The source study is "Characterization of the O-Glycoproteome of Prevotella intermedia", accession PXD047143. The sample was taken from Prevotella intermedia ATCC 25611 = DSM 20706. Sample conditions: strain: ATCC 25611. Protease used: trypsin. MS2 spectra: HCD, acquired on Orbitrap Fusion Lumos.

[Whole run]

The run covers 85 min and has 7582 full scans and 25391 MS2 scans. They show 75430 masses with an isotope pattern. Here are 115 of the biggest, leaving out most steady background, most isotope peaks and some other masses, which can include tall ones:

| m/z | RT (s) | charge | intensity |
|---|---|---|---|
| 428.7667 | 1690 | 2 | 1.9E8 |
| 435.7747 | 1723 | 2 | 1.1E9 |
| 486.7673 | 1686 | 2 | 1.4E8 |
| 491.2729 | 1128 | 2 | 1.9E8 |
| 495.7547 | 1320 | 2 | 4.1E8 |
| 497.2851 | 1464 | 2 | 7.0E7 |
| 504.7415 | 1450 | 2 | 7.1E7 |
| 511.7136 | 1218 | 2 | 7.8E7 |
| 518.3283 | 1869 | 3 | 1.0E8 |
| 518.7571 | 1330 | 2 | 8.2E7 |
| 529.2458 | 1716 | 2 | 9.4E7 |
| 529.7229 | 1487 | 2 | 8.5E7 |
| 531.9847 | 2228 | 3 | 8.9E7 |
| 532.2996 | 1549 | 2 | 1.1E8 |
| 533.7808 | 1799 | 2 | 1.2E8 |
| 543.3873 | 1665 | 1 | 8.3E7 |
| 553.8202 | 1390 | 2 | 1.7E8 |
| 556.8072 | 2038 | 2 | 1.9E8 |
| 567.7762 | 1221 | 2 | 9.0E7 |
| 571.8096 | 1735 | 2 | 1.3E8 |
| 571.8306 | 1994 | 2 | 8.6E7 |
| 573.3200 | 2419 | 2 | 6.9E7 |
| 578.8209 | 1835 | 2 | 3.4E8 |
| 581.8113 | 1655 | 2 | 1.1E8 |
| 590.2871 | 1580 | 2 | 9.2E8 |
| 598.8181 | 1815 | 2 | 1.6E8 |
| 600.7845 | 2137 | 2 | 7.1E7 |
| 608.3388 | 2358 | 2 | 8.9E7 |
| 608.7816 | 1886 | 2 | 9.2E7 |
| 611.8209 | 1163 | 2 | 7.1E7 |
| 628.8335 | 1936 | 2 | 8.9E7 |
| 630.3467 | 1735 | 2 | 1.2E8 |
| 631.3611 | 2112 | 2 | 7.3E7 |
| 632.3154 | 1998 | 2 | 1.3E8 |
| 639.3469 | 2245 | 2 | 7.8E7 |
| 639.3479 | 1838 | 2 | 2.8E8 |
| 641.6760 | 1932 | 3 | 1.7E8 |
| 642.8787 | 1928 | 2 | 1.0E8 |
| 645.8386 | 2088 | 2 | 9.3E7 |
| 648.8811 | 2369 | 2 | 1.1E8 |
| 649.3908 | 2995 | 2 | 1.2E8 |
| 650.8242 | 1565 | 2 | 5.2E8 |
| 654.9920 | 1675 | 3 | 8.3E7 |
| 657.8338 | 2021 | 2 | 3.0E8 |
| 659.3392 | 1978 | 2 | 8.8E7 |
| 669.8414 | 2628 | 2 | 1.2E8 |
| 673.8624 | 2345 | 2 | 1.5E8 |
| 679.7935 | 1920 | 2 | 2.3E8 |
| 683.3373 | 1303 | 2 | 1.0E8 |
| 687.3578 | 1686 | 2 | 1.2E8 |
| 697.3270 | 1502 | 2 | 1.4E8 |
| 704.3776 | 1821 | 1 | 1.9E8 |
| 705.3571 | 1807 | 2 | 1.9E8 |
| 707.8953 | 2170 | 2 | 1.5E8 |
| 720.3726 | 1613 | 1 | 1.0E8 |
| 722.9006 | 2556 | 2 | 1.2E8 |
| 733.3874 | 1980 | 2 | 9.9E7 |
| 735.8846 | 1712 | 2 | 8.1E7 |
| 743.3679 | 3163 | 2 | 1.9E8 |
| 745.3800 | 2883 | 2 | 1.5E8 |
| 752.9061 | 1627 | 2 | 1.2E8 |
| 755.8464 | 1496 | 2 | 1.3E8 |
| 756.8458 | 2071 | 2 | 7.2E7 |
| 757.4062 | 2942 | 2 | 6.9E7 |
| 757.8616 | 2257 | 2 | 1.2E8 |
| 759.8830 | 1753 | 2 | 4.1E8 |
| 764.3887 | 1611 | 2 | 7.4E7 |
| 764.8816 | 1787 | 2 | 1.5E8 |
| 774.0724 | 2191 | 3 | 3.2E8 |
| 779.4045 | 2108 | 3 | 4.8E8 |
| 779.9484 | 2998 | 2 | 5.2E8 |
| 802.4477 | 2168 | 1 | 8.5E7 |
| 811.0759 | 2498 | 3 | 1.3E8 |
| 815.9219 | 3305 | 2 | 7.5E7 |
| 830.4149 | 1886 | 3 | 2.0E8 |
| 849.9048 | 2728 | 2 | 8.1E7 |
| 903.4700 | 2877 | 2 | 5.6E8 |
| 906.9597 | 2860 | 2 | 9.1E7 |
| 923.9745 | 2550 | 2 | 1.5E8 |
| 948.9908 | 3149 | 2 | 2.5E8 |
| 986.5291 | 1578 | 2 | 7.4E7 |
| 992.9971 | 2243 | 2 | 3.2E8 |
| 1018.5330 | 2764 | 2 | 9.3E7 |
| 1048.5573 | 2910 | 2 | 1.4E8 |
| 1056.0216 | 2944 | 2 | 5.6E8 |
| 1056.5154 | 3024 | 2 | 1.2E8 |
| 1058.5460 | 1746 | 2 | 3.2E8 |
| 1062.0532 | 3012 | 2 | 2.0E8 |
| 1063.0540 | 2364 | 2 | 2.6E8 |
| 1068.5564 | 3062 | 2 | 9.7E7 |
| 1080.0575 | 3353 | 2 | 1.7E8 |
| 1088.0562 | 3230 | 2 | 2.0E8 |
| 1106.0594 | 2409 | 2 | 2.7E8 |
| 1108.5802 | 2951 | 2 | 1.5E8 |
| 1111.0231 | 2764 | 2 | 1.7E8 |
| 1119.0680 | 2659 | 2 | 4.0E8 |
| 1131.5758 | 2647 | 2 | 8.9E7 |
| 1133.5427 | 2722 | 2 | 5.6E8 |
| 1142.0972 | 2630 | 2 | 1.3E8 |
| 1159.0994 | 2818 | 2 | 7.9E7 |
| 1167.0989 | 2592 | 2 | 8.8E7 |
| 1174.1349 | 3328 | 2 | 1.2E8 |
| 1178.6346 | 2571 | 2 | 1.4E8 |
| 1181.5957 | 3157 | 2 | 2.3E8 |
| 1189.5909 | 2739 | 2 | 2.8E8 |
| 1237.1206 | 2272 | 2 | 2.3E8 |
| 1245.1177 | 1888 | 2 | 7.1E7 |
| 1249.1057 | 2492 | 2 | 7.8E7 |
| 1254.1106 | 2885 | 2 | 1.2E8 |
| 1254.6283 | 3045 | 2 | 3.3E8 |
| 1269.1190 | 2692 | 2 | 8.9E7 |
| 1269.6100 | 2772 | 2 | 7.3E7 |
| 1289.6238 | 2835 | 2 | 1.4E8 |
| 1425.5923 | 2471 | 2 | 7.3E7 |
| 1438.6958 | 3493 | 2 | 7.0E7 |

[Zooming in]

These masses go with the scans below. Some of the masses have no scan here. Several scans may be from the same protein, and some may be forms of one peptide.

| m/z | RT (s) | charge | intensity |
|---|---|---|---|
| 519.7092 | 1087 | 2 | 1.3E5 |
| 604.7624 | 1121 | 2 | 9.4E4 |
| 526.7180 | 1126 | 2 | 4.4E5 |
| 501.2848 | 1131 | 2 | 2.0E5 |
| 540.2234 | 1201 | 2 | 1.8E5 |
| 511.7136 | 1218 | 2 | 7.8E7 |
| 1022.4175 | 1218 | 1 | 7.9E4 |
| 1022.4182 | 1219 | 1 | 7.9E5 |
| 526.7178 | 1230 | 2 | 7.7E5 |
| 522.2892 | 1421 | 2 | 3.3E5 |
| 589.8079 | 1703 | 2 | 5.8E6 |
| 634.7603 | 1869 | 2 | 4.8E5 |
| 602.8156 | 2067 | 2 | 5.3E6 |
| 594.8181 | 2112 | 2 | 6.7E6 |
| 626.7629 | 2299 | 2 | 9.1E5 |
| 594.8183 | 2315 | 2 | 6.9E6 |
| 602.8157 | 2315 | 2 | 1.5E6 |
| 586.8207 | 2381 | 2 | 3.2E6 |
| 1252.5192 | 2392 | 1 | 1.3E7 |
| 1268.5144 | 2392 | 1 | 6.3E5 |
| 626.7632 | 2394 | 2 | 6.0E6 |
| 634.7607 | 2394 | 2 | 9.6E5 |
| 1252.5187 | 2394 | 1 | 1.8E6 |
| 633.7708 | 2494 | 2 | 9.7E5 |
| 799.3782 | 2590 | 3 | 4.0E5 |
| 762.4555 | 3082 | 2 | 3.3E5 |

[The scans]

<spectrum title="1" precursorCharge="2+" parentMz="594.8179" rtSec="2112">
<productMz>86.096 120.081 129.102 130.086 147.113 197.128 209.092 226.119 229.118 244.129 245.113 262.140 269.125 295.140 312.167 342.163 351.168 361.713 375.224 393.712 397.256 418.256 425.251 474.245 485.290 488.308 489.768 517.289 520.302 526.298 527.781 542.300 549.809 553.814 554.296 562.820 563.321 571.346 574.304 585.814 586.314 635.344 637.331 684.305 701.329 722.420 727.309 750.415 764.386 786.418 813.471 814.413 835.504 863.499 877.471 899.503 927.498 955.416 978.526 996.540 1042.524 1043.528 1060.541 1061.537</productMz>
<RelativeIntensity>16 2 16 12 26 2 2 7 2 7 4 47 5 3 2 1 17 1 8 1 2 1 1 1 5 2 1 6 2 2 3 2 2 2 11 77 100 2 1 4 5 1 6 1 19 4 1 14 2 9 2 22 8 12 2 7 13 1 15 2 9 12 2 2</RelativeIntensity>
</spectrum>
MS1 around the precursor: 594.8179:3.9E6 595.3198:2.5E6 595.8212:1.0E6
Hits: {"(+26.02)-ERIEM(+15.99)LIDK": 0.80}
Fragment ions:
- 86.096: imm(L/I)
- 129.102: y1-H2O
- 130.086: y1-NH3
- 147.113: y1
- 229.118: internal ID
- 244.129: y2-H2O
- 245.113: y2-NH3
- 262.140: y2
- 295.140: b2-NH3
- 312.167: b2
- 342.163: b5-H2O++
- 351.168: b5++
- 375.224: y3
- 397.256: a3
- 425.251: b3
- 485.290: y8-CH4SO++
- 488.308: y4
- 517.289: y8++
- 526.298: a4
- 554.296: b4
- 562.820: parent-CH4SO++
- 563.321: parent-CH4SO++ M+1
- 571.346: y5-CH4SO
- 585.814: parent-H2O++
- 586.314: parent-H2O++ M+1
- 635.344: y5
- 637.331: b5-CH4SO
- 684.305: b5-NH3
- 701.329: b5
- 750.415: b6-CH4SO
- 764.386: y6
- 786.418: a6
- 813.471: y7-CH4SO
- 814.413: b6
- 863.499: b7-CH4SO
- 877.471: y7
- 899.503: a7
- 927.498: b7
- 978.526: b8-CH4SO
- 1042.524: b8

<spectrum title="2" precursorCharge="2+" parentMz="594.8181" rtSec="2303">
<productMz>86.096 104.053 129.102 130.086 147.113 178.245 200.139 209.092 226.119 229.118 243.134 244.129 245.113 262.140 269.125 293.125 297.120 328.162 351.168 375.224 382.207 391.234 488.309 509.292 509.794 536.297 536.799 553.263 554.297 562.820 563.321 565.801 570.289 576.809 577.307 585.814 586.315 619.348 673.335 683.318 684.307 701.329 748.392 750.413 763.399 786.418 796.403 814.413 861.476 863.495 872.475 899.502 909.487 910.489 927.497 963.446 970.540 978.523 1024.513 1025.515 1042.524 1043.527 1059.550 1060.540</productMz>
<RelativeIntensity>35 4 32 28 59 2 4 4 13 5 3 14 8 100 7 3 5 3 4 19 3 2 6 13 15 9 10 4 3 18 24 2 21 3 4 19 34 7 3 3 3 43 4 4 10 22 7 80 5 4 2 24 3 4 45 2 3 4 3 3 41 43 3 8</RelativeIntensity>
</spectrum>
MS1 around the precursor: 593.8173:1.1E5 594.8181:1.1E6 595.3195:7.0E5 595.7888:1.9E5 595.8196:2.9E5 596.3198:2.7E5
Hits: {"(+42.01)-ERIEMLIDK": 0.50}
Fragment ions:
- 86.096: imm(L/I)
- 104.053: imm(M)
- 129.102: y1-H2O
- 130.086: y1-NH3
- 147.113: y1
- 229.118: internal ID
- 243.134: internal IE
- 244.129: y2-H2O
- 245.113: y2-NH3
- 262.140: y2
- 328.162: b2
- 351.168: b5++
- 375.224: y3
- 488.309: y4
- 509.292: y8++
- 509.794: y8++ M+1
- 553.263: b4-NH3
- 570.289: b4
- 585.814: parent-H2O++
- 619.348: y5
- 673.335: a5
- 683.318: b5-H2O
- 684.307: b5-NH3
- 701.329: b5
- 748.392: y6
- 786.418: a6
- 796.403: b6-H2O
- 814.413: b6
- 861.476: y7
- 899.502: a7
- 909.487: b7-H2O
- 910.489: b7-H2O M+1
- 927.497: b7
- 1024.513: b8-H2O
- 1025.515: b8-H2O M+1
- 1042.524: b8
- 1043.527: b8 M+1

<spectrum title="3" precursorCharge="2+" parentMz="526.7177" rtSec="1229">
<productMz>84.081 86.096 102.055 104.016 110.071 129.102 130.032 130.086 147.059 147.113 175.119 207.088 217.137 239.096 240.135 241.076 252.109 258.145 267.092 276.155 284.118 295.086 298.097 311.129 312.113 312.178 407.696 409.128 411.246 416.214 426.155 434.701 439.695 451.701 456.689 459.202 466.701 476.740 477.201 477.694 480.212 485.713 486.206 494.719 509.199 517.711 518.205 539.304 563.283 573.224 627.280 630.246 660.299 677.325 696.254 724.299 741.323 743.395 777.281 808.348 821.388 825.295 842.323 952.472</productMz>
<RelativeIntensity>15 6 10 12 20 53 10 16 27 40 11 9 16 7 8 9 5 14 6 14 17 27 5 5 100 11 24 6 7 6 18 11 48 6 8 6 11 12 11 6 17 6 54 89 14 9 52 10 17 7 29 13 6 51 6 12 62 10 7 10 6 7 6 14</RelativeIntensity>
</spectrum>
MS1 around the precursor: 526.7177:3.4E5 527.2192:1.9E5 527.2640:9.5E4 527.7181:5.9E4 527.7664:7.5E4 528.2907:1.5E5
Hits: {"C(+71.04)HNFGM(+15.99)EK": 0.90}
Fragment ions:
- 84.081: imm(K-NH3)
- 102.055: imm(E)
- 110.071: imm(H)
- 129.102: y1-H2O
- 130.086: y1-NH3
- 147.059: a1
- 147.113: y1
- 252.109: internal HN
- 258.145: y2-H2O
- 276.155: y2
- 284.118: a2
- 312.113: b2
- 407.696: y7-CH4SO++
- 409.128: b3-NH3
- 416.214: y4-CH4SO
- 426.155: b3
- 439.695: y7++
- 480.212: y4
- 494.719: parent-CH4SO++
- 517.711: parent-H2O++
- 518.205: parent-NH3++
- 563.283: y5-CH4SO
- 573.224: b4
- 627.280: y5
- 630.246: b5
- 677.325: y6-CH4SO
- 724.299: y6-NH3
- 741.323: y6
- 777.281: b6
- 842.323: b7-CH4SO

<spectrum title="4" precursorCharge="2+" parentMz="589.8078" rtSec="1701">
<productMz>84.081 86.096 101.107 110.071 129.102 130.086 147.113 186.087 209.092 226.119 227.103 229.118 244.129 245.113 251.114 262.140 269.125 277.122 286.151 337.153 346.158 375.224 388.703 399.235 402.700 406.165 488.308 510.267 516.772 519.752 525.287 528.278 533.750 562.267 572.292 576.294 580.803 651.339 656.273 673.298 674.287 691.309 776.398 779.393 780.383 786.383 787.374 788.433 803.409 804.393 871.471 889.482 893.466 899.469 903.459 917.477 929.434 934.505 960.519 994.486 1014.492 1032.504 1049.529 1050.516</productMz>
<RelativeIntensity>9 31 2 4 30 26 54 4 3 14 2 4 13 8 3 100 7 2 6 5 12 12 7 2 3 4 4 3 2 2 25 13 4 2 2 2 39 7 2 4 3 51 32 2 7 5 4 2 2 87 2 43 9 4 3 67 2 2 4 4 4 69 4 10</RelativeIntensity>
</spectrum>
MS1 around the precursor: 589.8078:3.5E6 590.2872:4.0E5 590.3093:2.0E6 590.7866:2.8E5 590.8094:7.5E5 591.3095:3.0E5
Hits: {"ERIEM(+31.99)LIDK": 0.90}
Fragment ions:
- 84.081: imm(K-NH3)
- 86.096: imm(L/I)
- 101.107: imm(K)
- 129.102: y1-H2O
- 130.086: y1-NH3
- 147.113: y1
- 229.118: internal ID
- 244.129: y2-H2O
- 245.113: y2-NH3
- 262.140: y2
- 269.125: b2-NH3
- 277.122: internal M(+31.99)L
- 286.151: b2
- 337.153: b5-H2O++
- 346.158: b5++
- 375.224: y3
- 399.235: b3
- 402.700: b6++
- 406.165: internal IEM(+31.99)
- 488.308: y4
- 510.267: b4-H2O
- 516.772: y8-NH3++
- 525.287: y8++
- 528.278: b4
- 562.267: internal RIEM(+31.99)
- 580.803: parent-H2O++
- 651.339: y5
- 673.298: b5-H2O
- 674.287: b5-NH3
- 691.309: b5
- 776.398: a6
- 780.383: y6
- 786.383: b6-H2O
- 787.374: b6-NH3
- 804.393: b6
- 889.482: a7
- 893.466: y7
- 899.469: b7-H2O
- 917.477: b7
- 1014.492: b8-H2O
- 1032.504: b8

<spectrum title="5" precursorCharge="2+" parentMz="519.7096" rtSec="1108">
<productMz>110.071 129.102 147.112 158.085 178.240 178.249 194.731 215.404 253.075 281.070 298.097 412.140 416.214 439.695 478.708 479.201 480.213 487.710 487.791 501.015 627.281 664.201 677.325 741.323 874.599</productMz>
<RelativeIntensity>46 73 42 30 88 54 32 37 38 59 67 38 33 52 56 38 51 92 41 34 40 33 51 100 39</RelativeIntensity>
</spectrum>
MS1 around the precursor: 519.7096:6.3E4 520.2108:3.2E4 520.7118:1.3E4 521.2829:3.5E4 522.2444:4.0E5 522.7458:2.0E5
Against scan 3, this peptide measures about 14.02 Da lighter. Recurring here: that scan's y1, y4, y5, y6 and y7++. Shifted by that mass: that scan's b2 to 298.097, b3 to 412.140.
Hits: {"C(+57.02)HNFGM(+15.99)EK": 0.99}
Fragment ions:
- 110.071: imm(H)
- 129.102: y1-H2O
- 147.112: y1
- 298.097: b2
- 412.140: b3
- 416.214: y4-CH4SO
- 439.695: y7++
- 480.213: y4
- 487.710: parent-CH4SO++
- 627.281: y5
- 677.325: y6-CH4SO
- 741.323: y6

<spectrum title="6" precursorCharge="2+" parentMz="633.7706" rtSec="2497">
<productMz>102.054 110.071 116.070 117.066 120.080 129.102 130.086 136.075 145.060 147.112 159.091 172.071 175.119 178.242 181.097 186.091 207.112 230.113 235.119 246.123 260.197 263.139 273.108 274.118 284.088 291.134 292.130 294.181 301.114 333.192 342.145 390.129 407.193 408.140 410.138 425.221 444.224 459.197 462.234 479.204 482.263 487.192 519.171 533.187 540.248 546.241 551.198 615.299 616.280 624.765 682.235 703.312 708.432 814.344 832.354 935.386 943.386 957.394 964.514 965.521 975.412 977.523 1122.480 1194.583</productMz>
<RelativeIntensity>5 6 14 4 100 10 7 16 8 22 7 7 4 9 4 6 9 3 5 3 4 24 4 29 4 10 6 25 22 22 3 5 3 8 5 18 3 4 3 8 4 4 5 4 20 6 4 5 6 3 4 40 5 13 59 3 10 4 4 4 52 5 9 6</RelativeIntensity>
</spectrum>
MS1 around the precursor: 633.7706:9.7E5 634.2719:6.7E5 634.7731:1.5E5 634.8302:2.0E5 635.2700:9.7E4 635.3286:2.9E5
Hits: {"GSFE(+14.02)EYDMFK": 0.90}
Fragment ions:
- 102.054: imm(E)
- 117.066: a2
- 120.080: imm(F)
- 129.102: y1-H2O
- 130.086: y1-NH3
- 136.075: imm(Y)
- 145.060: b2
- 147.112: y1
- 263.139: internal FE(+14.02)-CO
- 273.108: internal E(+14.02)E
- 274.118: b3-H2O
- 291.134: internal FE(+14.02)
- 292.130: b3
- 294.181: y2
- 390.129: internal EYD-H2O
- 408.140: internal EYD
- 410.138: internal YDM
- 425.221: y3
- 479.204: y7-H2O++
- 540.248: y4
- 551.198: internal E(+14.02)EYD
- 624.765: parent-H2O++
- 703.312: y5
- 814.344: y6-H2O
- 832.354: y6
- 957.394: y7-H2O
- 975.412: y7
- 1122.480: y8

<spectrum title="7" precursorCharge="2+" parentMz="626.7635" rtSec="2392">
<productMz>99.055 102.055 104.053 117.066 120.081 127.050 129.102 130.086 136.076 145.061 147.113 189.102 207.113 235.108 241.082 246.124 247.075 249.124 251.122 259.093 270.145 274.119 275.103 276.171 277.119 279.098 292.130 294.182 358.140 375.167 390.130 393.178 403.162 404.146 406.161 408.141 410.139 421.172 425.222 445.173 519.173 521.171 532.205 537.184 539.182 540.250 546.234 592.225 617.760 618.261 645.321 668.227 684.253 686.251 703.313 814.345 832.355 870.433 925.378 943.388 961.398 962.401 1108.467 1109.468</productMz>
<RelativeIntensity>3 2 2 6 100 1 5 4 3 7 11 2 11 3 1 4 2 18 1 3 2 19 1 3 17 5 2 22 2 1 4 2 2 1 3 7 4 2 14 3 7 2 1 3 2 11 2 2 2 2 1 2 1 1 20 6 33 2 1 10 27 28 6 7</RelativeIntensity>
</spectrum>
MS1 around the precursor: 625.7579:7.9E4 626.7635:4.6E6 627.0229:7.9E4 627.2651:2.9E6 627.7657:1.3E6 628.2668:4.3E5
Compared with scan 6, the neutral mass is about 14.01 Da lighter. Recurring here: that scan's b2, b3, y1, y2, y3, y4, y5 and y6. Moved by the same mass: scan 6's y7 to 961.398, y8 to 1108.467.
Hits: {"GSFEEYDMFK": 0.99}
Fragment ions:
- 102.055: imm(E)
- 104.053: imm(M)
- 117.066: a2
- 120.081: imm(F)
- 127.050: b2-H2O
- 129.102: y1-H2O
- 130.086: y1-NH3
- 136.076: imm(Y)
- 145.061: b2
- 147.113: y1
- 207.113: internal SF-CO
- 235.108: internal SF
- 241.082: internal EE-H2O
- 247.075: internal DM
- 249.124: internal FE-CO
- 259.093: internal EE
- 274.119: b3-H2O
- 276.171: y2-H2O
- 277.119: internal FE
- 279.098: internal YD
- 292.130: b3
- 294.182: y2
- 390.130: internal EYD-H2O
- 393.178: a4
- 403.162: b4-H2O
- 406.161: internal FEE
- 408.141: internal EYD
- 410.139: internal YDM
- 421.172: b4
- 425.222: y3
- 532.205: b5-H2O
- 537.184: internal EEYD
- 539.182: internal EYDM
- 540.250: y4
- 617.760: parent-H2O++
- 618.261: parent-H2O++ M+1
- 703.313: y5
- 814.345: y6-H2O
- 832.355: y6
- 943.388: y7-H2O
- 961.398: y7
- 962.401: y7 M+1
- 1108.467: y8
- 1109.468: y8 M+1

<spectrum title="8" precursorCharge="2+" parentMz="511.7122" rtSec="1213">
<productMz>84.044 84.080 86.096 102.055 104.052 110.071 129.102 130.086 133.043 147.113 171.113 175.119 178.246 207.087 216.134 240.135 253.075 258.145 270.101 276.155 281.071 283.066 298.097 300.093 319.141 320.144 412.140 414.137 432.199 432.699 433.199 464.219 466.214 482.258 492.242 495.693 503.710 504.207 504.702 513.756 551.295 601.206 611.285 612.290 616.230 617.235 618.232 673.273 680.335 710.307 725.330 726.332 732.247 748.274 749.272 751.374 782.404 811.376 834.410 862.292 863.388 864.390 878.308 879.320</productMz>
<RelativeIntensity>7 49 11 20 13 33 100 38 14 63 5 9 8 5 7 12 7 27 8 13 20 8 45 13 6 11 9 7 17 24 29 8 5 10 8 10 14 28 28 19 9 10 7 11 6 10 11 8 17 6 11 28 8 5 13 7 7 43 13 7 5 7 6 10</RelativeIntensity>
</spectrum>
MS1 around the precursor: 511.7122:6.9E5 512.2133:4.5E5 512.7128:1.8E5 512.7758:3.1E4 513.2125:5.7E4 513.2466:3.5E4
Relative to scan 5, the neutral mass is about 15.99 Da lighter. Shared peaks include that scan's b2, b3 and y1. Shifted by that mass: scan 5's y4 to 464.219, y5 to 611.285, y6 to 725.330.
Hits: {"C(+57.02)HNFGMEK": 0.99}
Fragment ions:
- 84.044: imm(E-H2O)
- 84.080: imm(K-NH3)
- 102.055: imm(E)
- 104.052: imm(M)
- 110.071: imm(H)
- 129.102: y1-H2O
- 130.086: y1-NH3
- 133.043: a1
- 147.113: y1
- 258.145: y2-H2O
- 270.101: a2
- 276.155: y2
- 298.097: b2
- 319.141: internal NFG
- 412.140: b3
- 464.219: y4
- 611.285: y5
- 616.230: b5
- 725.330: y6

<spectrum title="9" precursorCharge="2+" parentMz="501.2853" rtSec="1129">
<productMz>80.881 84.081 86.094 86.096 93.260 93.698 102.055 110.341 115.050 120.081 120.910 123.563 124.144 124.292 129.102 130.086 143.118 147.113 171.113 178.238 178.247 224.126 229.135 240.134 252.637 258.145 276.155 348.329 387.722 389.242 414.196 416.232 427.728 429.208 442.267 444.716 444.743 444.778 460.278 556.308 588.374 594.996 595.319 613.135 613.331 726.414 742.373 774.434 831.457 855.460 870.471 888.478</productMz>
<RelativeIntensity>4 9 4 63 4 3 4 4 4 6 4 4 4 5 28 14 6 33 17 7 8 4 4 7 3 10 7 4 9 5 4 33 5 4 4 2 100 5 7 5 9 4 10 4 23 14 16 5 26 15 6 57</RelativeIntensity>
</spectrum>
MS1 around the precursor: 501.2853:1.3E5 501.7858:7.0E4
Hits: {"LGGGEKAIEK": 0.99}
Fragment ions:
- 84.081: imm(K-NH3)
- 86.096: imm(L/I)
- 102.055: imm(E)
- 115.050: internal GG
- 129.102: y1-H2O
- 130.086: y1-NH3
- 143.118: a2
- 147.113: y1
- 171.113: b2
- 258.145: y2-H2O
- 276.155: y2
- 387.722: y7++
- 389.242: y3
- 414.196: b5
- 416.232: y8++
- 442.267: y4-H2O
- 444.743: y9++
- 460.278: y4
- 588.374: y5
- 595.319: b7-H2O
- 613.331: b7
- 726.414: b8
- 774.434: y7
- 831.457: y8
- 855.460: b9
- 870.471: y9-H2O
- 888.478: y9

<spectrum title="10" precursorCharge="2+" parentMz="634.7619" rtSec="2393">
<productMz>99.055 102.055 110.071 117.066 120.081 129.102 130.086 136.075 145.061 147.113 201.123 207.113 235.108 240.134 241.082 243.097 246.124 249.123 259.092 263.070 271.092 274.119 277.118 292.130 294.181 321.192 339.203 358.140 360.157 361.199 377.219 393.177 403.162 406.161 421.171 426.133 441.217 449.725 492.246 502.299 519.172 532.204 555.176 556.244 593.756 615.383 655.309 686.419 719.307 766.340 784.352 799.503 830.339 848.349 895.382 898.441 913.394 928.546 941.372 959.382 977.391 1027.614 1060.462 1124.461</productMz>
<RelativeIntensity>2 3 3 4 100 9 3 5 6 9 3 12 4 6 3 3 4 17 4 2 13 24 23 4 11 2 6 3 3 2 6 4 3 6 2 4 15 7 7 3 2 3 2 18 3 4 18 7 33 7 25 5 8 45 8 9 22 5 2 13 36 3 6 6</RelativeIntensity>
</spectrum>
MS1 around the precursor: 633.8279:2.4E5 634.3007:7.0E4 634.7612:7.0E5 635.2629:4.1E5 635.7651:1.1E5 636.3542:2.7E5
Compared with scan 7, the neutral mass is about 16.00 Da heavier. Shared peaks include scan 7's b2, b3, b4, y1 and y2. Shifted by that mass: scan 7's y3 to 441.217, y4 to 556.244, y5 to 719.307, y6 to 848.349, y7 to 977.391.
Hits: {"GSFEEYDM(+15.99)FK": 0.99}
Fragment ions:
- 102.055: imm(E)
- 117.066: a2
- 120.081: imm(F)
- 129.102: y1-H2O
- 130.086: y1-NH3
- 136.075: imm(Y)
- 145.061: b2
- 147.113: y1
- 207.113: internal SF-CO
- 235.108: internal SF
- 241.082: internal EE-H2O
- 249.123: internal FE-CO
- 259.092: internal EE
- 263.070: internal DM(+15.99)
- 274.119: b3-H2O
- 277.118: internal FE
- 292.130: b3
- 294.181: y2
- 360.157: y5++
- 377.219: y3-CH4SO
- 393.177: a4
- 403.162: b4-H2O
- 406.161: internal FEE
- 421.171: b4
- 426.133: internal YDM(+15.99)
- 441.217: y3
- 492.246: y4-CH4SO
- 532.204: b5-H2O
- 555.176: internal EYDM(+15.99)
- 556.244: y4
- 655.309: y5-CH4SO
- 719.307: y5
- 784.352: y6-CH4SO
- 830.339: y6-H2O
- 848.349: y6
- 913.394: y7-CH4SO
- 959.382: y7-H2O
- 977.391: y7
- 1060.462: y8-CH4SO
- 1124.461: y8

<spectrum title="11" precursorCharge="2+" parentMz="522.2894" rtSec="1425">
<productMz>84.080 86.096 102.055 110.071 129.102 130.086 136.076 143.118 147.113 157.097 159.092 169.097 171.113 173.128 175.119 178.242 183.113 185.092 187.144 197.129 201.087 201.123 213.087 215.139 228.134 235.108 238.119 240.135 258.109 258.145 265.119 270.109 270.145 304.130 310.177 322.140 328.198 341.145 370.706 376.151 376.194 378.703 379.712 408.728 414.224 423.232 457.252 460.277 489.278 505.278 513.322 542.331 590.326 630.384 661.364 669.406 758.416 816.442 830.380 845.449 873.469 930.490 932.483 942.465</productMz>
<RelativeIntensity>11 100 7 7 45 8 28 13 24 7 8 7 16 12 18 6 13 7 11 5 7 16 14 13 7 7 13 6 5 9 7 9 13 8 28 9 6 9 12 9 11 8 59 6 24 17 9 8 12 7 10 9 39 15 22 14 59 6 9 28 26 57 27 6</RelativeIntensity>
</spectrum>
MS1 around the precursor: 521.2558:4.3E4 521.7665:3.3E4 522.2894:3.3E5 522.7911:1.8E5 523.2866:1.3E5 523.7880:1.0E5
Compared with scan 9, the neutral mass is about 42.01 Da heavier. Shared peaks include that scan's b2, y1 and y4. Shifted by that mass, divided by the ion's charge: that scan's y5 to 630.384, y7 to 816.442, y7++ to 408.728, y8 to 873.469, y9 to 930.490.
Hits: {"LGGGEK(+42.01)AIEK": 0.90}
Fragment ions:
- 84.080: imm(K-NH3)
- 86.096: imm(L/I)
- 102.055: imm(E)
- 129.102: y1-H2O
- 130.086: y1-NH3
- 143.118: a2
- 147.113: y1
- 171.113: b2
- 228.134: b3
- 258.145: y2-H2O
- 408.728: y7++
- 460.277: y4
- 630.384: y5
- 816.442: y7
- 873.469: y8
- 930.490: y9

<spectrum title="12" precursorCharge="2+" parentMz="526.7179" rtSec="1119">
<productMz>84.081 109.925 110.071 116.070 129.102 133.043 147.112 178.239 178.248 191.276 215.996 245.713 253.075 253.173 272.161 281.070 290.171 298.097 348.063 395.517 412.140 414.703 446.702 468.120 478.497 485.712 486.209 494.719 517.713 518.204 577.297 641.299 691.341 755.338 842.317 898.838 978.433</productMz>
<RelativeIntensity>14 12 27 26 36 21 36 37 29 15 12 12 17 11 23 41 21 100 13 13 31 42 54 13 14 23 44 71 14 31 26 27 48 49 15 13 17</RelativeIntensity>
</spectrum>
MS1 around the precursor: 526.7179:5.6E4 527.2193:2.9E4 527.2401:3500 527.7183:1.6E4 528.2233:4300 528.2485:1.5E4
Relative to scan 5, this peptide measures about 14.02 Da heavier. Shared peaks include that scan's b2, b3 and y1. Shifted by that mass, divided by the ion's charge: scan 5's y5 to 641.299, y6 to 755.338, y7++ to 446.702.
Hits: {"C(+57.02)HNFGM(+15.99)E(+14.02)K": 0.90}
Fragment ions:
- 84.081: imm(K-NH3)
- 110.071: imm(H)
- 129.102: y1-H2O
- 133.043: a1
- 147.112: y1
- 272.161: y2-H2O
- 290.171: y2
- 298.097: b2
- 412.140: b3
- 414.703: y7-CH4SO++
- 446.702: y7++
- 494.719: parent-CH4SO++
- 517.713: parent-H2O++
- 518.204: parent-NH3++
- 577.297: y5-CH4SO
- 641.299: y5
- 691.341: y6-CH4SO
- 755.338: y6

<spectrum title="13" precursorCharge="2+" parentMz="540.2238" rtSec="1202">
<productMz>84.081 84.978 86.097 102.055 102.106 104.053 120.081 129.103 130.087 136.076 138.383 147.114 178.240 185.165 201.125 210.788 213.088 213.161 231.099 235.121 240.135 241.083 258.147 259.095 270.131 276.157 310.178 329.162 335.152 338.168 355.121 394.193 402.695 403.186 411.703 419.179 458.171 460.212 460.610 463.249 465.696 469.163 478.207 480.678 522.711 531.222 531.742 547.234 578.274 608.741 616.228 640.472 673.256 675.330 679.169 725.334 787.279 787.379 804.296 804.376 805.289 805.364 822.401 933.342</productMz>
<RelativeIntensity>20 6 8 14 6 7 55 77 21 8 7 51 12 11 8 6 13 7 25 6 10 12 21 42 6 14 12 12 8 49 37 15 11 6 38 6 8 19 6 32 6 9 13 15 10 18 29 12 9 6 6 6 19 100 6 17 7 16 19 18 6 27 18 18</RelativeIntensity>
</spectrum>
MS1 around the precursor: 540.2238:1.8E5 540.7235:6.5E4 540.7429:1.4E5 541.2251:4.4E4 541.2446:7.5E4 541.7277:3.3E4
Relative to scan 8, this peptide measures about 57.02 Da heavier. Shared peaks include scan 8's y1, y2 and y6. Moved by the same mass: scan 8's b2 to 355.121, b3 to 469.163, b5 to 673.256.
Hits: {"C(+57.02)H(+57.02)NFGMEK": 0.75}
Fragment ions:
- 84.081: imm(K-NH3)
- 102.055: imm(E)
- 104.053: imm(M)
- 120.081: imm(F)
- 129.103: y1-H2O
- 130.087: y1-NH3
- 147.114: y1
- 258.147: y2-H2O
- 276.157: y2
- 355.121: b2
- 458.171: b7-H2O++
- 460.212: y7++
- 469.163: b3
- 531.222: parent-H2O++
- 616.228: b4
- 673.256: b5
- 725.334: y6
- 804.296: b6
- 933.342: b7

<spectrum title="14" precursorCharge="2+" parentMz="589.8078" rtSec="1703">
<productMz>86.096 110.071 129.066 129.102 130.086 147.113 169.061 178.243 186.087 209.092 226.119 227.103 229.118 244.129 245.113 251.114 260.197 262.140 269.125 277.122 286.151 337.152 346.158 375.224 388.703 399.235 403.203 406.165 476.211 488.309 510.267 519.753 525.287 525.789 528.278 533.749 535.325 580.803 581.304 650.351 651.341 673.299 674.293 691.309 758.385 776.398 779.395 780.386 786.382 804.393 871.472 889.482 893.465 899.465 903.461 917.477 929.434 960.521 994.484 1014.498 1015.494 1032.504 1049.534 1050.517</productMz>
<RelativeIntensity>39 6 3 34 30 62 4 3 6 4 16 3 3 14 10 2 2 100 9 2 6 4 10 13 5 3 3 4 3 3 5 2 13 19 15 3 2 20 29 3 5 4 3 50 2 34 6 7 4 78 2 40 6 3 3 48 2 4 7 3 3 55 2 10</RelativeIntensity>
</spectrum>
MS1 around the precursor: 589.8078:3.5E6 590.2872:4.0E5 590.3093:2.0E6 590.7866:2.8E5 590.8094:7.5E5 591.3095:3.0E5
Same precursor as scan 4 and at about the same time. The peaks in common include scan 4's y1, y2, y3, y4, y5, y6, y7 and y8++.
Hits: {"ERIEM(+31.99)LIDK": 0.90}
Fragment ions:
- 86.096: imm(L/I)
- 129.102: y1-H2O
- 130.086: y1-NH3
- 147.113: y1
- 229.118: internal ID
- 244.129: y2-H2O
- 245.113: y2-NH3
- 262.140: y2
- 269.125: b2-NH3
- 277.122: internal M(+31.99)L
- 286.151: b2
- 337.152: b5-H2O++
- 346.158: b5++
- 375.224: y3
- 399.235: b3
- 406.165: internal IEM(+31.99)
- 488.309: y4
- 510.267: b4-H2O
- 525.287: y8++
- 528.278: b4
- 580.803: parent-H2O++
- 651.341: y5
- 673.299: b5-H2O
- 691.309: b5
- 776.398: a6
- 780.386: y6
- 786.382: b6-H2O
- 804.393: b6
- 889.482: a7
- 893.465: y7
- 899.465: b7-H2O
- 917.477: b7
- 1014.498: b8-H2O
- 1015.494: b8-H2O M+1
- 1032.504: b8

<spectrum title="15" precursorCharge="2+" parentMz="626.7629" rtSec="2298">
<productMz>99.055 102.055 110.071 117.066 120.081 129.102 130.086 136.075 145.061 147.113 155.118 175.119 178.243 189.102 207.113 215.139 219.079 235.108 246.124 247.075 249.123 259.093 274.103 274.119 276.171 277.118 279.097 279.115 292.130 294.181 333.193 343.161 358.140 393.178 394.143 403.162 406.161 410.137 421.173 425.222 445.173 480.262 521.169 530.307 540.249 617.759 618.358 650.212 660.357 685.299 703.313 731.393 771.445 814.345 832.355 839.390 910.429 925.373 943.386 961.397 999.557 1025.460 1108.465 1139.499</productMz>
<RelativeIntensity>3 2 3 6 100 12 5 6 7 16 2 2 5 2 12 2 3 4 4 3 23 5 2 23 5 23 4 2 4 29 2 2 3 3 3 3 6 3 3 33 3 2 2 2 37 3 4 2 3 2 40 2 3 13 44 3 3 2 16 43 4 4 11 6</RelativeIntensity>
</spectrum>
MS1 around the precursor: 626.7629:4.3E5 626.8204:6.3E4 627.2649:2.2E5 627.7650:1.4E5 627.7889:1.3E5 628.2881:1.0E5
The same precursor as scan 7, but 2 min earlier. The peaks in common include scan 7's y1, y2, y3, y4, y5, y6, y7 and y8.
Hits: {"GSFEEYDMFK": 0.99}
Fragment ions:
- 102.055: imm(E)
- 117.066: a2
- 120.081: imm(F)
- 129.102: y1-H2O
- 130.086: y1-NH3
- 136.075: imm(Y)
- 145.061: b2
- 147.113: y1
- 207.113: internal SF-CO
- 219.079: internal DM-CO
- 235.108: internal SF
- 247.075: internal DM
- 249.123: internal FE-CO
- 259.093: internal EE
- 274.119: b3-H2O
- 276.171: y2-H2O
- 277.118: internal FE
- 279.097: internal YD
- 279.115: internal MF
- 292.130: b3
- 294.181: y2
- 393.178: a4
- 394.143: internal DMF
- 403.162: b4-H2O
- 406.161: internal FEE
- 410.137: internal YDM
- 421.173: b4
- 425.222: y3
- 540.249: y4
- 617.759: parent-H2O++
- 685.299: y5-H2O
- 703.313: y5
- 814.345: y6-H2O
- 832.355: y6
- 943.386: y7-H2O
- 961.397: y7
- 1108.465: y8

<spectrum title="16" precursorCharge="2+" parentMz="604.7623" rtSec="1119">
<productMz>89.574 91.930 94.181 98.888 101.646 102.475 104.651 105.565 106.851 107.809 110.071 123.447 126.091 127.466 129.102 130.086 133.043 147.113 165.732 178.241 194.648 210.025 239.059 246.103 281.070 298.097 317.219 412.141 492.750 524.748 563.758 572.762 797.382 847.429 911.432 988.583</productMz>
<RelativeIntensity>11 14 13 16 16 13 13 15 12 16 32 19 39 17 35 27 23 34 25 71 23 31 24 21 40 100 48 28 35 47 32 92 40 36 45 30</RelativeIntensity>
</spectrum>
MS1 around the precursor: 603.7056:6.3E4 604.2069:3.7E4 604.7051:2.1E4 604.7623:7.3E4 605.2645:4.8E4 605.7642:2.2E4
Against scan 5, this peptide measures about 170.11 Da heavier. Shared peaks include scan 5's b2, b3 and y1. Shifted by that mass, divided by the ion's charge: scan 5's y5 to 797.382 (y6 here), y6 to 911.432 (y7 here), y7++ to 524.748 (y8++ here).
Hits: {"C(+57.02)HNFGM(+15.99)EK(+42.01)K": 0.90}
Fragment ions:
- 110.071: imm(H)
- 126.091: imm(K(ac)-NH3)
- 129.102: y1-H2O
- 130.086: y1-NH3
- 133.043: a1
- 147.113: y1
- 298.097: b2
- 317.219: y2
- 412.141: b3
- 492.750: y8-CH4SO++
- 524.748: y8++
- 572.762: parent-CH4SO++
- 797.382: y6
- 847.429: y7-CH4SO
- 911.432: y7

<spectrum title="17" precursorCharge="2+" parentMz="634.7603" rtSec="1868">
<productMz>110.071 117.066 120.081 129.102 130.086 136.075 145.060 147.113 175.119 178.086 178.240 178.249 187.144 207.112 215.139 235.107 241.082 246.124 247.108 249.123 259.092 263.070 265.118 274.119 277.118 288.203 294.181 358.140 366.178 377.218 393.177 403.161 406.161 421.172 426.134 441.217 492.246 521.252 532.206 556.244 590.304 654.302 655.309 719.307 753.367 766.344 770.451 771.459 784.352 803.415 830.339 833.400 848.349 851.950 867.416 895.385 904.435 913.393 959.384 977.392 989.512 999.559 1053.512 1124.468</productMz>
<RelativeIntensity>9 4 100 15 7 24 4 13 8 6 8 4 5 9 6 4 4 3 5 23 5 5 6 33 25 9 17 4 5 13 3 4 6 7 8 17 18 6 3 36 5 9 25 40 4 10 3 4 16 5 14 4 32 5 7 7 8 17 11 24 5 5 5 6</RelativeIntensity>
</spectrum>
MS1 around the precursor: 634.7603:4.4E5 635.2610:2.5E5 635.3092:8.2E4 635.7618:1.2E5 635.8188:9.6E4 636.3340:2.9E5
The same precursor as scan 10, but 9 min earlier. The peaks in common include that scan's y1, y2, y3, y4, y5, y6, y7 and y8.
Hits: {"GSFEEYDM(+15.99)FK": 0.99}
Fragment ions:
- 117.066: a2
- 120.081: imm(F)
- 129.102: y1-H2O
- 130.086: y1-NH3
- 136.075: imm(Y)
- 145.060: b2
- 147.113: y1
- 207.112: internal SF-CO
- 235.107: internal SF
- 241.082: internal EE-H2O
- 249.123: internal FE-CO
- 259.092: internal EE
- 263.070: internal DM(+15.99)
- 274.119: b3-H2O
- 277.118: internal FE
- 294.181: y2
- 377.218: y3-CH4SO
- 393.177: a4
- 403.161: b4-H2O
- 406.161: internal FEE
- 421.172: b4
- 426.134: internal YDM(+15.99)
- 441.217: y3
- 492.246: y4-CH4SO
- 532.206: b5-H2O
- 556.244: y4
- 655.309: y5-CH4SO
- 719.307: y5
- 784.352: y6-CH4SO
- 830.339: y6-H2O
- 848.349: y6
- 913.393: y7-CH4SO
- 959.384: y7-H2O
- 977.392: y7
- 1124.468: y8

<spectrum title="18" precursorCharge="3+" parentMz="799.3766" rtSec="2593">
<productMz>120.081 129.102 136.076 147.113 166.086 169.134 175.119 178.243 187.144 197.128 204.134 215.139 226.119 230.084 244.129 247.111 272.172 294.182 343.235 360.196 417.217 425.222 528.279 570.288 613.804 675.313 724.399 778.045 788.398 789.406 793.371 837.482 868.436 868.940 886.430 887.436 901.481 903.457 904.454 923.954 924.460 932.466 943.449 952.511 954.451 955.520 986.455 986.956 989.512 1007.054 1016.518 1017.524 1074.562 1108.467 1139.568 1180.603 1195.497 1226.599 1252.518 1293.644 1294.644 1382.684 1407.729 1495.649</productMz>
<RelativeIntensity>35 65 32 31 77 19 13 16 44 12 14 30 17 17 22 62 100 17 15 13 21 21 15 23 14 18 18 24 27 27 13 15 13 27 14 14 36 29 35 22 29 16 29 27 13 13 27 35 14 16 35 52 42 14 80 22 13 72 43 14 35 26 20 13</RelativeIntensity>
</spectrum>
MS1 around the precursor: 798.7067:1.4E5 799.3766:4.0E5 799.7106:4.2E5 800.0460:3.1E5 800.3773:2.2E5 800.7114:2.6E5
Relative to scan 7, the neutral mass is about 1143.60 Da heavier. The peaks in common include scan 7's y1, y2, y3 and y8.
Hits: {"ERIEM(+15.99)LIDKGSFEEYDMFK": 0.99}
Fragment ions:
- 120.081: imm(F)
- 129.102: y1-H2O
- 136.076: imm(Y)
- 147.113: y1
- 294.182: y2
- 425.222: y3
- 528.279: b4
- 675.313: b5
- 724.399: b6-CH4SO
- 778.045: parent-CH4SO+++
- 788.398: b6
- 793.371: parent-H2O+++
- 837.482: b7-CH4SO
- 901.481: b7
- 952.511: b8-CH4SO
- 986.455: b16++
- 986.956: b16++ M+1
- 1016.518: b8
- 1108.467: y8
- 1195.497: y9
- 1252.518: y10
- 1495.649: y12
Probably co-isolated: VM(+15.99)LGIQGGDVLNYINAQKEEGK, 3+, precursor 798.08. Ions: y2 204.134, b2 247.111, b3 360.196, b4 417.217, y7 789.406, b9 887.436, y8 903.457, y11 1293.644

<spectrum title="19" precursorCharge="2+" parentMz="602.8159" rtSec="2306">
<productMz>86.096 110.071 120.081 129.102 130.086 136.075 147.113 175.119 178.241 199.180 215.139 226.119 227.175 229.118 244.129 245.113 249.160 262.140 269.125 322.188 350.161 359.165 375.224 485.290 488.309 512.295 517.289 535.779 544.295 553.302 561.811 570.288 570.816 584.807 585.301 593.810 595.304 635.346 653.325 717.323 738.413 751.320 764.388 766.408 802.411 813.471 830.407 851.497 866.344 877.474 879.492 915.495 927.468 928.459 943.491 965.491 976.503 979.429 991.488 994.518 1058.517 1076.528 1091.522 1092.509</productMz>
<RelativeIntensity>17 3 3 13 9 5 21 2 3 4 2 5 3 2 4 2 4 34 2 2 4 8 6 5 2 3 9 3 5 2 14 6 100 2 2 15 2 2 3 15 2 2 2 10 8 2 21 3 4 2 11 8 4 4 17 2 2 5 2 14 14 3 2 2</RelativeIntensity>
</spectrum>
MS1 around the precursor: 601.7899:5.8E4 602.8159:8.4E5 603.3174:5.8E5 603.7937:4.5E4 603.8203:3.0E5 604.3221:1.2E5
Against scan 4, the neutral mass is about 26.02 Da heavier. The peaks in common include scan 4's y1, y2, y3 and y4. Shifted by that mass, divided by the ion's charge: scan 4's b5 to 717.323, b5++ to 359.165, b6 to 830.407, b7 to 943.491, b8 to 1058.517.
Hits: {"(+42.01)-ERIEM(+15.99)LIDK": 0.75}
Fragment ions:
- 86.096: imm(L/I)
- 129.102: y1-H2O
- 130.086: y1-NH3
- 147.113: y1
- 199.180: internal LI-CO
- 227.175: internal LI
- 229.118: internal ID
- 244.129: y2-H2O
- 245.113: y2-NH3
- 262.140: y2
- 350.161: b5-H2O++
- 359.165: b5++
- 375.224: y3
- 485.290: y8-CH4SO++
- 488.309: y4
- 517.289: y8++
- 570.288: b4
- 570.816: parent-CH4SO++
- 593.810: parent-H2O++
- 635.346: y5
- 653.325: b5-CH4SO
- 717.323: b5
- 764.388: y6
- 766.408: b6-CH4SO
- 802.411: a6
- 813.471: y7-CH4SO
- 830.407: b6
- 877.474: y7
- 879.492: b7-CH4SO
- 915.495: a7
- 943.491: b7
- 994.518: b8-CH4SO
- 1058.517: b8

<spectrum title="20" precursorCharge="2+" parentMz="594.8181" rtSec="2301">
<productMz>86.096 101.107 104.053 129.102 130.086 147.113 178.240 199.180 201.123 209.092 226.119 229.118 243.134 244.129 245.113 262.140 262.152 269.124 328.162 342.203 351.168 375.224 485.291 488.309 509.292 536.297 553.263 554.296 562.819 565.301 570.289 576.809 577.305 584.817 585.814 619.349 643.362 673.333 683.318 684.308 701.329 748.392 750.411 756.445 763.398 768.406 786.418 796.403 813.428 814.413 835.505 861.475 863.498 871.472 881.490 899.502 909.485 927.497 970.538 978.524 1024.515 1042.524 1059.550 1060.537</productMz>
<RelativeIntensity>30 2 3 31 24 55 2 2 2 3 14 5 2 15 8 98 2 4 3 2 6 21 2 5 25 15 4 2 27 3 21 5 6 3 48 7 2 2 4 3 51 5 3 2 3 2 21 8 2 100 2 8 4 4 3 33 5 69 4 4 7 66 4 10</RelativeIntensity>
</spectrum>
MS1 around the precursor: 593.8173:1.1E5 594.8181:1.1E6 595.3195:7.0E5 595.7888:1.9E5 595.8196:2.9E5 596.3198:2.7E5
Compared with scan 4, the neutral mass is about 10.02 Da heavier. Recurring here: that scan's y1, y2, y3 and y4. Moved by the same mass, divided by the ion's charge: that scan's b5 to 701.329, b5++ to 351.168, b6 to 814.413, b7 to 927.497, b8 to 1042.524.
Hits: {"(+42.01)-ERIEMLIDK": 0.65}
Fragment ions:
- 86.096: imm(L/I)
- 101.107: imm(K)
- 104.053: imm(M)
- 129.102: y1-H2O
- 130.086: y1-NH3
- 147.113: y1
- 201.123: internal ID-CO
- 229.118: internal ID
- 243.134: internal IE
- 244.129: y2-H2O
- 245.113: y2-NH3
- 262.140: y2
- 328.162: b2
- 342.203: internal LID
- 351.168: b5++
- 375.224: y3
- 488.309: y4
- 509.292: y8++
- 553.263: b4-NH3
- 570.289: b4
- 585.814: parent-H2O++
- 619.349: y5
- 673.333: a5
- 683.318: b5-H2O
- 684.308: b5-NH3
- 701.329: b5
- 748.392: y6
- 786.418: a6
- 796.403: b6-H2O
- 814.413: b6
- 861.475: y7
- 899.502: a7
- 909.485: b7-H2O
- 927.497: b7
- 1024.515: b8-H2O
- 1042.524: b8

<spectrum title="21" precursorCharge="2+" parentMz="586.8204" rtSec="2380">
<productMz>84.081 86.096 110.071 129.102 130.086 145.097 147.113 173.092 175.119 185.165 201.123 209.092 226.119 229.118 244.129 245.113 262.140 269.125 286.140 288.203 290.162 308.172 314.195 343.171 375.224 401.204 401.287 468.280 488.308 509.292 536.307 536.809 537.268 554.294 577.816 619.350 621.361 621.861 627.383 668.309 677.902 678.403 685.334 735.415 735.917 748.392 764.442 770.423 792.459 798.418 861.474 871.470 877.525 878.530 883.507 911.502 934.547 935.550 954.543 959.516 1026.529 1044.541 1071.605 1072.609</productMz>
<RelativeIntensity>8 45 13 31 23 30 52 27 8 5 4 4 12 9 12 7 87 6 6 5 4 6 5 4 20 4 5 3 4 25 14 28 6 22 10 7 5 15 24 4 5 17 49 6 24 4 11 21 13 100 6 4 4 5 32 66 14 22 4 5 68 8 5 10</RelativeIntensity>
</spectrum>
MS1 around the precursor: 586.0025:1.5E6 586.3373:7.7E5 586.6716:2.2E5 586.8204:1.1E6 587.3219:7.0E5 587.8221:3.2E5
Compared with scan 4, the neutral mass is about 5.97 Da lighter. Shared peaks include that scan's y1, y2, y3 and y4. Moved by the same mass, divided by the ion's charge: that scan's b5 to 685.334, b5++ to 343.171, b6 to 798.418, b7 to 911.502, b8 to 1026.529.
Hits: {"(+26.02)-ERIEMLIDK": 0.60}
Fragment ions:
- 84.081: imm(K-NH3)
- 86.096: imm(L/I)
- 129.102: y1-H2O
- 130.086: y1-NH3
- 147.113: y1
- 201.123: internal ID-CO
- 229.118: internal ID
- 244.129: y2-H2O
- 245.113: y2-NH3
- 262.140: y2
- 343.171: b5++
- 375.224: y3
- 488.308: y4
- 509.292: y8++
- 537.268: b4-NH3
- 554.294: b4
- 577.816: parent-H2O++
- 619.350: y5
- 668.309: b5-NH3
- 685.334: b5
- 748.392: y6
- 770.423: a6
- 798.418: b6
- 861.474: y7
- 883.507: a7
- 911.502: b7
- 1026.529: b8

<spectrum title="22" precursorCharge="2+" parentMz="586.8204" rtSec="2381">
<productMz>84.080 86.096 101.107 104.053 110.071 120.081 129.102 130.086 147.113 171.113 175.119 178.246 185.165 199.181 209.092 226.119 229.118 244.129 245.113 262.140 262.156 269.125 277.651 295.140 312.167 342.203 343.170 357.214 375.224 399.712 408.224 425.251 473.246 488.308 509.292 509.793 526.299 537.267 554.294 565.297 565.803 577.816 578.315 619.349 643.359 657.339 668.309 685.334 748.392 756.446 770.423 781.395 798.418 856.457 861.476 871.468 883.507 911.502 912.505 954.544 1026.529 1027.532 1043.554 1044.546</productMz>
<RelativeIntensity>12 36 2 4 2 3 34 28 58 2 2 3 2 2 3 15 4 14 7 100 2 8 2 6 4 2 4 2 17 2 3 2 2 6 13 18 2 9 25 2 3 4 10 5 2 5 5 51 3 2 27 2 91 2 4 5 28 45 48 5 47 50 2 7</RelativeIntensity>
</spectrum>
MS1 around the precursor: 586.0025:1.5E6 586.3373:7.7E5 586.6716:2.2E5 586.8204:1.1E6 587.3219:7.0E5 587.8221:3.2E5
Against scan 4, this peptide measures about 5.97 Da lighter. Recurring here: that scan's y1, y2, y3 and y4. Shifted by that mass, divided by the ion's charge: scan 4's b5 to 685.334, b5++ to 343.170, b6 to 798.418, b6++ to 399.712, b7 to 911.502.
Hits: {"(+26.02)-ERIEMLIDK": 0.75}
Fragment ions:
- 84.080: imm(K-NH3)
- 86.096: imm(L/I)
- 101.107: imm(K)
- 104.053: imm(M)
- 129.102: y1-H2O
- 130.086: y1-NH3
- 147.113: y1
- 229.118: internal ID
- 244.129: y2-H2O
- 245.113: y2-NH3
- 262.140: y2
- 277.651: b4++
- 295.140: b2-NH3
- 312.167: b2
- 342.203: internal LID
- 343.170: b5++
- 357.214: y3-H2O
- 375.224: y3
- 399.712: b6++
- 408.224: b3-NH3
- 425.251: b3
- 473.246: internal MLID
- 488.308: y4
- 509.292: y8++
- 526.299: a4
- 537.267: b4-NH3
- 554.294: b4
- 577.816: parent-H2O++
- 619.349: y5
- 657.339: a5
- 668.309: b5-NH3
- 685.334: b5
- 748.392: y6
- 770.423: a6
- 781.395: b6-NH3
- 798.418: b6
- 861.476: y7
- 883.507: a7
- 911.502: b7
- 912.505: b7 M+1
- 1026.529: b8
- 1027.532: b8 M+1

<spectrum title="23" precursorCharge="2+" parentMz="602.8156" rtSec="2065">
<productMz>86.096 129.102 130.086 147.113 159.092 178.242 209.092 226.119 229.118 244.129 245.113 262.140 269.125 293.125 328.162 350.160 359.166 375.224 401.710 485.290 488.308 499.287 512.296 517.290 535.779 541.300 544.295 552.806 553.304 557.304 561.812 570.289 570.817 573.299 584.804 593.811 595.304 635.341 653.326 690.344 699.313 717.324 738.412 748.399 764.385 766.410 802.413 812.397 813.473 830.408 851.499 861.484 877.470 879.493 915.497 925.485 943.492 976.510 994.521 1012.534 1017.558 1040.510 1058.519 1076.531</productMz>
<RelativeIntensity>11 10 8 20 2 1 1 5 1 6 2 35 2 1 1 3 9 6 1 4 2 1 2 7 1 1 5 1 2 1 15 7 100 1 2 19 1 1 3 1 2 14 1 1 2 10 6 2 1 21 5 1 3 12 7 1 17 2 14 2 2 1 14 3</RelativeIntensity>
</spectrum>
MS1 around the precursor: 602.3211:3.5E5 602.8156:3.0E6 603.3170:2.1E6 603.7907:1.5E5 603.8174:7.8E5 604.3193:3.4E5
Relative to scan 4, this peptide measures about 26.02 Da heavier. The peaks in common include scan 4's y1, y2, y3 and y4. Shifted by that mass, divided by the ion's charge: that scan's b5 to 717.324, b5++ to 359.166, b6 to 830.408, b7 to 943.492, b8 to 1058.519.
Hits: {"(+42.01)-ERIEM(+15.99)LIDK": 0.80}
Fragment ions:
- 86.096: imm(L/I)
- 129.102: y1-H2O
- 130.086: y1-NH3
- 147.113: y1
- 229.118: internal ID
- 244.129: y2-H2O
- 245.113: y2-NH3
- 262.140: y2
- 328.162: b2
- 350.160: b5-H2O++
- 359.166: b5++
- 375.224: y3
- 485.290: y8-CH4SO++
- 488.308: y4
- 517.290: y8++
- 570.289: b4
- 570.817: parent-CH4SO++
- 593.811: parent-H2O++
- 635.341: y5
- 653.326: b5-CH4SO
- 699.313: b5-H2O
- 717.324: b5
- 764.385: y6
- 766.410: b6-CH4SO
- 802.413: a6
- 812.397: b6-H2O
- 813.473: y7-CH4SO
- 830.408: b6
- 877.470: y7
- 879.493: b7-CH4SO
- 915.497: a7
- 925.485: b7-H2O
- 943.492: b7
- 994.521: b8-CH4SO
- 1040.510: b8-H2O
- 1058.519: b8

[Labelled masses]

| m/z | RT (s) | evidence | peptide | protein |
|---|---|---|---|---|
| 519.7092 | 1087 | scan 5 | C(+57.02)HNFGM(+15.99)EK | Propionyl-CoA carboxylase beta chain (A0A2D3L4R1) |
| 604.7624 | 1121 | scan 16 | C(+57.02)HNFGM(+15.99)EK(+42.01)K | Propionyl-CoA carboxylase beta chain (A0A2D3L4R1) |
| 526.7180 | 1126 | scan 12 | C(+57.02)HNFGM(+15.99)E(+14.02)K | Propionyl-CoA carboxylase beta chain (A0A2D3L4R1) |
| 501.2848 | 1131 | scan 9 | LGGGEKAIEK | Propionyl-CoA carboxylase beta chain (A0A2D3L4R1) |
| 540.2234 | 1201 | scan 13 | C(+57.02)H(+57.02)NFGMEK (uncertain) | Propionyl-CoA carboxylase beta chain (A0A2D3L4R1), if the peptide is right |
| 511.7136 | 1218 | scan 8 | C(+57.02)HNFGMEK | Propionyl-CoA carboxylase beta chain (A0A2D3L4R1) |
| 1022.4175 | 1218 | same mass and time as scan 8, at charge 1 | C(+57.02)HNFGMEK | Propionyl-CoA carboxylase beta chain (A0A2D3L4R1) |
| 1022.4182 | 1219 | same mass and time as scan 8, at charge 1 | C(+57.02)HNFGMEK | Propionyl-CoA carboxylase beta chain (A0A2D3L4R1) |
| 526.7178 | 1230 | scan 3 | C(+71.04)HNFGM(+15.99)EK | Propionyl-CoA carboxylase beta chain (A0A2D3L4R1) |
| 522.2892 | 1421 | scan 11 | LGGGEK(+42.01)AIEK | Propionyl-CoA carboxylase beta chain (A0A2D3L4R1) |
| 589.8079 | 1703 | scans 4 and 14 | ERIEM(+31.99)LIDK | Propionyl-CoA carboxylase beta chain (A0A2D3L4R1) |
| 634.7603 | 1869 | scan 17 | GSFEEYDM(+15.99)FK | Propionyl-CoA carboxylase beta chain (A0A2D3L4R1) |
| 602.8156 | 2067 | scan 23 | (+42.01)-ERIEM(+15.99)LIDK (uncertain) | Propionyl-CoA carboxylase beta chain (A0A2D3L4R1), if the peptide is right |
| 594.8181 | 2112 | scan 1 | (+26.02)-ERIEM(+15.99)LIDK (uncertain) | Propionyl-CoA carboxylase beta chain (A0A2D3L4R1), if the peptide is right |
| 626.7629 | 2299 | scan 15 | GSFEEYDMFK | Propionyl-CoA carboxylase beta chain (A0A2D3L4R1) |
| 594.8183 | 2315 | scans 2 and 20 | (+42.01)-ERIEMLIDK (uncertain) | Propionyl-CoA carboxylase beta chain (A0A2D3L4R1), if the peptide is right |
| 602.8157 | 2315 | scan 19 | (+42.01)-ERIEM(+15.99)LIDK (uncertain) | Propionyl-CoA carboxylase beta chain (A0A2D3L4R1), if the peptide is right |
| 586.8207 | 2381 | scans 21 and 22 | (+26.02)-ERIEMLIDK (uncertain) | Propionyl-CoA carboxylase beta chain (A0A2D3L4R1), if the peptide is right |
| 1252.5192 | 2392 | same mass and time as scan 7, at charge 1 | GSFEEYDMFK | Propionyl-CoA carboxylase beta chain (A0A2D3L4R1) |
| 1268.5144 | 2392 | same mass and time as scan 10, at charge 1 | GSFEEYDM(+15.99)FK | Propionyl-CoA carboxylase beta chain (A0A2D3L4R1) |
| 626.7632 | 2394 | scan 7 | GSFEEYDMFK | Propionyl-CoA carboxylase beta chain (A0A2D3L4R1) |
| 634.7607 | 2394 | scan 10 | GSFEEYDM(+15.99)FK | Propionyl-CoA carboxylase beta chain (A0A2D3L4R1) |
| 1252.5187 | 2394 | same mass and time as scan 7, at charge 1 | GSFEEYDMFK | Propionyl-CoA carboxylase beta chain (A0A2D3L4R1) |
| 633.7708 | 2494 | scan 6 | GSFE(+14.02)EYDMFK | Propionyl-CoA carboxylase beta chain (A0A2D3L4R1) |
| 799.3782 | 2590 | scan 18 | ERIEM(+15.99)LIDKGSFEEYDMFK | Propionyl-CoA carboxylase beta chain (A0A2D3L4R1) |
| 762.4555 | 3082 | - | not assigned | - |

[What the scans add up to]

- Scans 3, 4, 5, 6, 7, 8, 9, 10, 11, 12, 14, 15, 16, 17 and 18: 6 peptides of Propionyl-CoA carboxylase beta chain (CTM62_01615, A0A2D3L4R1). These scans cover residues 20-29, 40-58 and 62-70 of its 521 residues. Scans 1, 2, 13, 19, 20, 21, 22 and 23 may belong here too.